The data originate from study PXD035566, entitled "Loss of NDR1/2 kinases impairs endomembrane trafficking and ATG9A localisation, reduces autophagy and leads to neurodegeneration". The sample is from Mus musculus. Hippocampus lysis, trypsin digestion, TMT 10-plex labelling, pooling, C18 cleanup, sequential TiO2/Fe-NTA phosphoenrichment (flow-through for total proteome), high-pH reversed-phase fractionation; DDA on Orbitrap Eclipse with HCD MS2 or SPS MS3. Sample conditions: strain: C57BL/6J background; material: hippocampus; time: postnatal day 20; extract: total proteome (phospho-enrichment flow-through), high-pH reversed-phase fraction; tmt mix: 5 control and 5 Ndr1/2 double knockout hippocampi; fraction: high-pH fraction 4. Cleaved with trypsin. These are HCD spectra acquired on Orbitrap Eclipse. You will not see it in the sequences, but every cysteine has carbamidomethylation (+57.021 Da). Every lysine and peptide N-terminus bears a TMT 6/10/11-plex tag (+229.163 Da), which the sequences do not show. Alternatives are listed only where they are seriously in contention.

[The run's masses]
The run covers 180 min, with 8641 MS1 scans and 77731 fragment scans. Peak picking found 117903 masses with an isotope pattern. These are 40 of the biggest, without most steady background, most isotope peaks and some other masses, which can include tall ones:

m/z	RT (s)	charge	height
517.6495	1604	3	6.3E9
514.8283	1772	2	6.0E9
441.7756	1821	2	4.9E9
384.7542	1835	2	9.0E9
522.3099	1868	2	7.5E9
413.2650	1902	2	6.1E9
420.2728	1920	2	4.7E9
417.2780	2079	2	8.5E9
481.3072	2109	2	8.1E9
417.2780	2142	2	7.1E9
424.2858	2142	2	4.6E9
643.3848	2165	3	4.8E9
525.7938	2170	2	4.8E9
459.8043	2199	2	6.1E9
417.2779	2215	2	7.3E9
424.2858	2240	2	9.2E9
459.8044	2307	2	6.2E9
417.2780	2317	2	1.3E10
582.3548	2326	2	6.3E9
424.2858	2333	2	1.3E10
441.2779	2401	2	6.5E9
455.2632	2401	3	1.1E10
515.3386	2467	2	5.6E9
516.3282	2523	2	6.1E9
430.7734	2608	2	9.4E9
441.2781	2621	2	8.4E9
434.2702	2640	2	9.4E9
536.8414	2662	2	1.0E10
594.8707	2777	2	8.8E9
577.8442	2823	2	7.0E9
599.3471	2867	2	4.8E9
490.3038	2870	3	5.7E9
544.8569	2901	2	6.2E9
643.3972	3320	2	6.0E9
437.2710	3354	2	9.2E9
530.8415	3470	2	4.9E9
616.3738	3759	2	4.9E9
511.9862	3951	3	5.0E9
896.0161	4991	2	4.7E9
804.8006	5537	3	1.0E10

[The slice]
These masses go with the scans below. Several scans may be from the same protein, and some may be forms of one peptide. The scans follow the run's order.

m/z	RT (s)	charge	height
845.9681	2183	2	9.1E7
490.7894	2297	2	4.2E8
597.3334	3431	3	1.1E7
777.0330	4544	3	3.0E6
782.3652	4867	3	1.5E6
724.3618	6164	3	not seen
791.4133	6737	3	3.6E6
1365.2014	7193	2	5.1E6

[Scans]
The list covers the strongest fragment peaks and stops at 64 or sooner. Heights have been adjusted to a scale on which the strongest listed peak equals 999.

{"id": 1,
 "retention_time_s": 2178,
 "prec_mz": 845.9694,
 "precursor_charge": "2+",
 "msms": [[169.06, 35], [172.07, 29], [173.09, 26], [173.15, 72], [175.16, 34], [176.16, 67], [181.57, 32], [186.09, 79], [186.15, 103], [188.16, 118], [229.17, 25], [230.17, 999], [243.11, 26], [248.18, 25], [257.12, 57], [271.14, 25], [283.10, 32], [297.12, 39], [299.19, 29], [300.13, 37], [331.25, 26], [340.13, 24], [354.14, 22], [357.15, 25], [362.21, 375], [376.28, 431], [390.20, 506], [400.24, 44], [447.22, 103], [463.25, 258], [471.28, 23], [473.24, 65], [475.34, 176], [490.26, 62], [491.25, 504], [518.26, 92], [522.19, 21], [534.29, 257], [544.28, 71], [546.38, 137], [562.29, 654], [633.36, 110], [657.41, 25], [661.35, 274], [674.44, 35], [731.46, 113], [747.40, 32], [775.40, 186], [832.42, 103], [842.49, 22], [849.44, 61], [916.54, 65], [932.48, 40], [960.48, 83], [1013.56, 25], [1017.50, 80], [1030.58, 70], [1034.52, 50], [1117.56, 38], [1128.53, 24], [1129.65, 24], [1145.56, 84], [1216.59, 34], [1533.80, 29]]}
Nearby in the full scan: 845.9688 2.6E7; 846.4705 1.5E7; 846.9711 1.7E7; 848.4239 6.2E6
Fragment assignments:
172.07,internal-NG
173.09,internal-TA
186.09,internal-GQ
230.17,tag ion
243.11,internal-GQG
257.12,internal-GQA
271.14,internal-VNG
300.13,internal-NGQ
357.15,internal-NGQG
362.21,a(1)
376.28,y(1)
390.20,b(1)
463.25,a(2)
473.24,b(2)-H2O
475.34,y(2)
491.25,b(2)
534.29,a(3)
544.28,b(3)-H2O
546.38,y(3)
562.29,b(3)
633.36,a(4)
657.41,y(4)-NH3
661.35,b(4)
674.44,y(4)
731.46,y(5)
747.40,a(5)
775.40,b(5)
832.42,b(6)
842.49,y(6)-NH3
916.54,y(7)
932.48,a(7)
960.48,b(7)
1013.56,y(8)-NH3
1017.50,b(8)
1030.58,y(8)
1117.56,a(9)
1128.53,b(9)-NH3
1129.65,y(9)
1145.56,b(9)
1216.59,b(10)
Proposed sequence: CTAVNGQGQAVK
Match probability: 99%

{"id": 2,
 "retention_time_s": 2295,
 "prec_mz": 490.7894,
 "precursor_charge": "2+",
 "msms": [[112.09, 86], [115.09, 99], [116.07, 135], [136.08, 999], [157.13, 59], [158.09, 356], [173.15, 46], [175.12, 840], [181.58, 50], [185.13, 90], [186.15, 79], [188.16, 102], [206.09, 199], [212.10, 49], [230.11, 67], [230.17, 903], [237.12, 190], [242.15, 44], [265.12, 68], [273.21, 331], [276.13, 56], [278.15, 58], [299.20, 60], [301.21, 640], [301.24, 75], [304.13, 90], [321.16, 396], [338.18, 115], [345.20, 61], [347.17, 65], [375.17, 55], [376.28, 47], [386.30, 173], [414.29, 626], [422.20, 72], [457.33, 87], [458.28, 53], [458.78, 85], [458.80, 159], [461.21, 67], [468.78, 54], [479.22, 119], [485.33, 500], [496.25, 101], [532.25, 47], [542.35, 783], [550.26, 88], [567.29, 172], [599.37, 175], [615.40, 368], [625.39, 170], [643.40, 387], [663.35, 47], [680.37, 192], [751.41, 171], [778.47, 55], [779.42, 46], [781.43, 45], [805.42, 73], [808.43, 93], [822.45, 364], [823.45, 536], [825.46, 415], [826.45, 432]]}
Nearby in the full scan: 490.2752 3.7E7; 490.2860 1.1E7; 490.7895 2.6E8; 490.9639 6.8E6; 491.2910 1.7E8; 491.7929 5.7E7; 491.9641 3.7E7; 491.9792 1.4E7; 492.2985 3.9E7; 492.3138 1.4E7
Fragment assignments:
112.09,immonium R-NH3
136.08,immonium Y
157.13,internal-LA-CO
158.09,y(1)-NH3
175.12,y(1)
185.13,internal-LA
212.10,internal-AGT-H2O
230.11,internal-AGT
230.17,tag ion
237.12,internal-TY-CO
242.15,internal-LAG
265.12,internal-TY
273.21,a(1)
301.21,b(1)
321.16,y(2)-NH3
338.18,y(2)
386.30,a(2)
414.29,b(2)
422.20,y(3)-NH3
457.33,a(3)
479.22,y(4)-NH3
485.33,b(3)
496.25,y(4)
542.35,b(4)
550.26,y(5)-NH3
567.29,y(5)
615.40,a(5)
625.39,b(5)-H2O
643.40,b(5)
663.35,y(6)-NH3
680.37,y(6)
Proposed sequence: ALAGTYR
Match probability: 99%

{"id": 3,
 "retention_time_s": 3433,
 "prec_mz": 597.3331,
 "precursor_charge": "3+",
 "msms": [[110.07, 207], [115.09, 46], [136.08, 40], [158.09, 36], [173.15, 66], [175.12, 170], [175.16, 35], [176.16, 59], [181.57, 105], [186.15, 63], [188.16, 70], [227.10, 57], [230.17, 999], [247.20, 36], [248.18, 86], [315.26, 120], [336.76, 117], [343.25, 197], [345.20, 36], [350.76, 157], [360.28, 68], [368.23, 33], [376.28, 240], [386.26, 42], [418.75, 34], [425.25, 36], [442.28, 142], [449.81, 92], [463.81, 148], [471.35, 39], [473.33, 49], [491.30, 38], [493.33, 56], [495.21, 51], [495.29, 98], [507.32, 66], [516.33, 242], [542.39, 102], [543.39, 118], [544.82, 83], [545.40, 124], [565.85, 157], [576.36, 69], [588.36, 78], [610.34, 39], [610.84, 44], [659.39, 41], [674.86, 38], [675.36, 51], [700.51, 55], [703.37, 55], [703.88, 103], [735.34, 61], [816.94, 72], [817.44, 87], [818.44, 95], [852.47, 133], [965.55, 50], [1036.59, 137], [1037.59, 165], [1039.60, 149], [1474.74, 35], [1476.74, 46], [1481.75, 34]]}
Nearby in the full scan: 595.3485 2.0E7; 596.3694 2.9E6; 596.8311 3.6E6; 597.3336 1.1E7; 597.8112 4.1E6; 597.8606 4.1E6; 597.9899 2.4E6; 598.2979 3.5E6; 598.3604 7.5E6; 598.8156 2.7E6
Fragment assignments:
158.09,y(1)-NH3
175.12,y(1)
230.17,tag ion
368.23,y(3)-NH3
425.25,y(4)-NH3
442.28,y(4)
495.29,b(5)++
544.82,b(6)++
610.34,b(7)++
610.84,b(7)++ isotope
674.86,b(8)++
675.36,b(8)++ isotope
703.37,b(9)++
Proposed sequence: SGKEEVMEGPLR
Match probability: 90%

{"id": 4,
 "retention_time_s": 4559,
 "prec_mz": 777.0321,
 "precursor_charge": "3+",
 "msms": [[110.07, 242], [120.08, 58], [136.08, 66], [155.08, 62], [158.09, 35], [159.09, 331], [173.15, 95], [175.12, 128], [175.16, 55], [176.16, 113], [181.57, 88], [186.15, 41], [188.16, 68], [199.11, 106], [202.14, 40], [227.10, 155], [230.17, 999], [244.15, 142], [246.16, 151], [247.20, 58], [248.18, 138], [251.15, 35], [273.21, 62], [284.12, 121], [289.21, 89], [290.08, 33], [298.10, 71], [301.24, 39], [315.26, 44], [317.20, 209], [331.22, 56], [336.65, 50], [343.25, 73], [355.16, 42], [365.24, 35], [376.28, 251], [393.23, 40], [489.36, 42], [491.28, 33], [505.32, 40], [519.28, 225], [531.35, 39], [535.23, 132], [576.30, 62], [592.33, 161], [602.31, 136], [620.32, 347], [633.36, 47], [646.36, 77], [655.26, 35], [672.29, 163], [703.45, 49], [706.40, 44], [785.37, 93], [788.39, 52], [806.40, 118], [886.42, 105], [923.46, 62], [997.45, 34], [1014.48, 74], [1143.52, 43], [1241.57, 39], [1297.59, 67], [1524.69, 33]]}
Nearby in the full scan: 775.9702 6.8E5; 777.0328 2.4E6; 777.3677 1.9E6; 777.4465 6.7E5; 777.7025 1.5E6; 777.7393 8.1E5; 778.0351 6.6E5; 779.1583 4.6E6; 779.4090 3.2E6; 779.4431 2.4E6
Fragment assignments:
110.07,immonium H
155.08,internal-GP
158.09,y(1)-NH3
159.09,immonium W
175.12,y(1)
199.11,internal-PE-CO
227.10,internal-PE
230.17,tag ion
246.16,y(2)
251.15,internal-LH
284.12,internal-PEG
289.21,a(1)
290.08,internal-CE
298.10,internal-HC
317.20,b(1)
336.65,y(5)++
355.16,internal-PEQ
491.28,a(2)
519.28,b(2)
535.23,y(4)
592.33,a(3)
602.31,b(3)-H2O
620.32,b(3)
655.26,y(5)-NH3
672.29,y(5)
785.37,y(6)
788.39,b(4)-H2O
806.40,b(4)
886.42,y(7)
997.45,y(8)-NH3
1014.48,y(8)
1143.52,y(9)
1297.59,y(11)
Proposed sequence: SW(ox)TWPEGPEQTLHCEAR
Match probability: 90%

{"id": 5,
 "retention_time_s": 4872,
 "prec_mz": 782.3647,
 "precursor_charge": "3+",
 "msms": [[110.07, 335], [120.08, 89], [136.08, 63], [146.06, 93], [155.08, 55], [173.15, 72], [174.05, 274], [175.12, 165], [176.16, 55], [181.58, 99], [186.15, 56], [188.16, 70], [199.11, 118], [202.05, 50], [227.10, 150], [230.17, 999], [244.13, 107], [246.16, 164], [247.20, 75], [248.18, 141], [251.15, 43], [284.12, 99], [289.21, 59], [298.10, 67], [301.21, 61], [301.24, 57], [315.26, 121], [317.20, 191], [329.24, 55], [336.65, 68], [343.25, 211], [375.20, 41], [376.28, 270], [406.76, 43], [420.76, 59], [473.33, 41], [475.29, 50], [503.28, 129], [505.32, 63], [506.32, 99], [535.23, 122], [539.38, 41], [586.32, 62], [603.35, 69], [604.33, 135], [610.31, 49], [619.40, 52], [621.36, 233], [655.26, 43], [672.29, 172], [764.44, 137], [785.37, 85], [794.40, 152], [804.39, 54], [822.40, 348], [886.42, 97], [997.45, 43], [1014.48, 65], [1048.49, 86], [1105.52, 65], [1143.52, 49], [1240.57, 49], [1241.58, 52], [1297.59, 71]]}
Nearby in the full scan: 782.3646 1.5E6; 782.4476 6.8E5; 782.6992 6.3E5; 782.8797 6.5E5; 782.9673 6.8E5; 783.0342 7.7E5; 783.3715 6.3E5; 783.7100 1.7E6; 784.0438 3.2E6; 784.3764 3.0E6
Relative to scan 4, the neutral mass is about 16.00 Da heavier. Recurring here: scan 4's y(4), y(5), y(5)++, y(6), y(7), y(8), y(9) and y(11). Shifted by that mass: scan 4's b(4) to 822.40.
Fragment assignments:
110.07,immonium H
175.12,y(1)
230.17,tag ion
246.16,y(2)
284.12,internal-PEG
289.21,a(1)
317.20,b(1)
336.65,y(5)++
375.20,y(3)
475.29,a(2)
503.28,b(2)
535.23,y(4)
586.32,b(3)-H2O
604.33,b(3)
655.26,y(5)-NH3
672.29,y(5)
785.37,y(6)
794.40,a(4)
804.39,b(4)-H2O
822.40,b(4)
886.42,y(7)
997.45,y(8)-NH3
1014.48,y(8)
1048.49,b(6)
1105.52,b(7)
1143.52,y(9)
1240.57,y(10)
1241.58,y(10) isotope
1297.59,y(11)
Proposed sequence: SWTW(diox)PEGPEQTLHCEAR
Match probability: 90%

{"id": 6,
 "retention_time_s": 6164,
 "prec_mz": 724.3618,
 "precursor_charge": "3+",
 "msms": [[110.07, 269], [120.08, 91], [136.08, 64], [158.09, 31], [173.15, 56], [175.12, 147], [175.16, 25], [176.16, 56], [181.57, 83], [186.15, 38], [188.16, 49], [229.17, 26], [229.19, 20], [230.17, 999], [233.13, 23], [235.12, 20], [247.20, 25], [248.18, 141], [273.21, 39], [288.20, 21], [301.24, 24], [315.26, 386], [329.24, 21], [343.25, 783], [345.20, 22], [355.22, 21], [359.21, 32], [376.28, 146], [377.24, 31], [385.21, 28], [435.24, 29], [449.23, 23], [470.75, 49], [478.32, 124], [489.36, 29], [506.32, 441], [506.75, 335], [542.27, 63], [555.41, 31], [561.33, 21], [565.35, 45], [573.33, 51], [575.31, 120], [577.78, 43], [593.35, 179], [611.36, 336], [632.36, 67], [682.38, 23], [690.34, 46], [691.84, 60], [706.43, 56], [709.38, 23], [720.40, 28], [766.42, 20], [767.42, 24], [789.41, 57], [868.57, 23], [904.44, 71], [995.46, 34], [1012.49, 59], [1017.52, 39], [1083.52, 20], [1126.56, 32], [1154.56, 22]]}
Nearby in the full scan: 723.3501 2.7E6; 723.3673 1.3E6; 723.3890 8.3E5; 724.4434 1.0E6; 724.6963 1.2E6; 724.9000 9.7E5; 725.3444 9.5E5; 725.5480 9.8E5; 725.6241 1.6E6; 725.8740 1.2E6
Fragment assignments:
120.08,immonium F
158.09,y(1)-NH3
175.12,y(1)
230.17,tag ion
288.20,y(2)
449.23,b(5)++
506.75,b(6)++
542.27,b(7)++
573.33,b(3)-NH3
575.31,y(5)
577.78,b(8)++
690.34,y(6)
691.84,b(10)++
720.40,b(4)-NH3
789.41,y(7)
904.44,y(8)
995.46,b(6)-NH3
1012.49,b(6)
1017.52,y(9)
1083.52,b(7)
1126.56,a(8)
1154.56,b(8)
Proposed sequence: RGFFCDAALDVDGETLR
Match probability: 99%

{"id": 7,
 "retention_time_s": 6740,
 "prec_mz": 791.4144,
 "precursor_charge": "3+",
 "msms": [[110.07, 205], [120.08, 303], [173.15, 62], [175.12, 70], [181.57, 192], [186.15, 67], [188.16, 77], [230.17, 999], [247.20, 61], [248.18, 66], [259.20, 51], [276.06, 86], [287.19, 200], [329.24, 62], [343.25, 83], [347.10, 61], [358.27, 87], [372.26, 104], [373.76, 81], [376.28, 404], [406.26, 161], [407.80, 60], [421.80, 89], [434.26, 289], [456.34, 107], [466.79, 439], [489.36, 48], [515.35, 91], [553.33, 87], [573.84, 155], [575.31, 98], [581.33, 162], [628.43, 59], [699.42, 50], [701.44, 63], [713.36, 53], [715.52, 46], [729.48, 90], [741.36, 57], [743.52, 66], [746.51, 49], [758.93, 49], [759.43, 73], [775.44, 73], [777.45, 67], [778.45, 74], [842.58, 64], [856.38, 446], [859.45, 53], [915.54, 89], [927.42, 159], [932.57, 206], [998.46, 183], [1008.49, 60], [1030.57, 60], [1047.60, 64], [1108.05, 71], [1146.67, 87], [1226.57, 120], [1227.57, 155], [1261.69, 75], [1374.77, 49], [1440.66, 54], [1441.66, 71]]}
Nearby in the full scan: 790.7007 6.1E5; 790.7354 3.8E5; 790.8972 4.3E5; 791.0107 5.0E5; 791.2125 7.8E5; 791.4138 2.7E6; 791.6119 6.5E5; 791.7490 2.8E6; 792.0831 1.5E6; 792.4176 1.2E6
Fragment assignments:
120.08,immonium F
230.17,tag ion
259.20,a(1)
276.06,internal-CD
287.19,b(1)
347.10,internal-CDA
358.27,y(1)-H2O
373.76,y(4)++
376.28,y(1)
406.26,a(2)
434.26,b(2)
466.79,y(6)++
515.35,y(2)-NH3
553.33,a(3)
573.84,y(8)++
581.33,b(3)
628.43,y(3)-NH3
713.36,a(4)
729.48,y(4)-NH3
741.36,b(4)
746.51,y(4)
758.93,y(12)++
759.43,y(12)++ isotope
856.38,b(5)
915.54,y(6)-NH3
927.42,b(6)
932.57,y(6)
998.46,b(7)
1030.57,y(7)-NH3
1047.60,y(7)
1146.67,y(8)
1226.57,b(9)
1227.57,b(9) isotope
1261.69,y(9)
1374.77,y(10)
1440.66,b(11)
1441.66,b(11) isotope
Proposed sequence: GFFCDAALDVDGETLRK
Match probability: 99%

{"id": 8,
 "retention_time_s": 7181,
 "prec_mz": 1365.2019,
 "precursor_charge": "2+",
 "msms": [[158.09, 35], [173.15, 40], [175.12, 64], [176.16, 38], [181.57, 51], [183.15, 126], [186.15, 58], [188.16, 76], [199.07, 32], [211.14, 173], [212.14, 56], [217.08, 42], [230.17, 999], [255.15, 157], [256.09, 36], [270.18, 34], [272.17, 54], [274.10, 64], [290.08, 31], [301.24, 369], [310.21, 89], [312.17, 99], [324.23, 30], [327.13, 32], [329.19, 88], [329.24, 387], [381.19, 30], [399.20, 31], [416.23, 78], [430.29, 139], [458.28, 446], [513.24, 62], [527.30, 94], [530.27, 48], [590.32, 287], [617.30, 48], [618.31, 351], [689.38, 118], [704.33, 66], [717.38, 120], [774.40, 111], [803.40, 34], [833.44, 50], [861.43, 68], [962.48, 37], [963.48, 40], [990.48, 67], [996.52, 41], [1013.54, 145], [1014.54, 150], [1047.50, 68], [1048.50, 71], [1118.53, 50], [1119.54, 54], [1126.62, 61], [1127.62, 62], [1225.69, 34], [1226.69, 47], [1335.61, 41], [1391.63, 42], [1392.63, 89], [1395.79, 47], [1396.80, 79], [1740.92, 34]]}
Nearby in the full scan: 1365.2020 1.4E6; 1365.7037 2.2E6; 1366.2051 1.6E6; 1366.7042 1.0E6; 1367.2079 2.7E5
Fragment assignments:
158.09,y(1)-NH3
175.12,y(1)
183.15,internal-LP-CO
199.07,internal-SE-H2O
211.14,internal-LP
217.08,internal-SE
230.17,tag ion
255.15,y(2)-NH3
256.09,internal-GSE-H2O
270.18,internal-GIV
272.17,y(2)
274.10,internal-GSE
290.08,internal-EC
301.24,a(1)
310.21,internal-VLP
312.17,y(3)-NH3
324.23,internal-LPL
329.19,y(3)
329.24,b(1)
399.20,y(4)-NH3
416.23,y(4)
430.29,a(2)
458.28,b(2)
513.24,y(5)-NH3
530.27,y(5)
590.32,a(3)
617.30,y(6)
618.31,b(3)
689.38,a(4)
704.33,y(7)
717.38,b(4)
774.40,b(5)
803.40,y(8)
833.44,y(17)-NH3++
861.43,b(6)
962.48,a(7)
963.48,a(7) isotope
990.48,b(7)
996.52,y(10)-NH3
1013.54,y(10)
1014.54,y(10) isotope
1047.50,b(8)
1048.50,b(8) isotope
1118.53,b(9)
1119.54,b(9) isotope
1126.62,y(11)
1127.62,y(11) isotope
1225.69,y(12)
1226.69,y(12) isotope
1391.63,b(12)
1395.79,y(14)
1396.80,y(14) isotope
Proposed sequence: VECVGSEGASEGIVLPLVSSNSGPR
Match probability: 99%

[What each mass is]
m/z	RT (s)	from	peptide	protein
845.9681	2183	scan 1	CTAVNGQGQAVK	Icam5
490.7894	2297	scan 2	ALAGTYR	Icam5
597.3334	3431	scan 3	SGKEEVMEGPLR	Icam5
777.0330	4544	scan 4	SW(ox)TWPEGPEQTLHCEAR	Icam5
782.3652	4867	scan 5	SWTW(diox)PEGPEQTLHCEAR	Icam5
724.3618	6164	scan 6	RGFFCDAALDVDGETLR	Icam5
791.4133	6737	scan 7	GFFCDAALDVDGETLRK	Icam5
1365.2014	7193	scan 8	VECVGSEGASEGIVLPLVSSNSGPR	Icam5

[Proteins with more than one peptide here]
- Scans 1, 2, 3, 4, 5, 6, 7 and 8: 7 peptides of Intercellular adhesion molecule 5 (Icam5, Q60625). These scans cover residues 379-396, 418-434, 463-481, 529-540 and 605-629 of its 917 residues.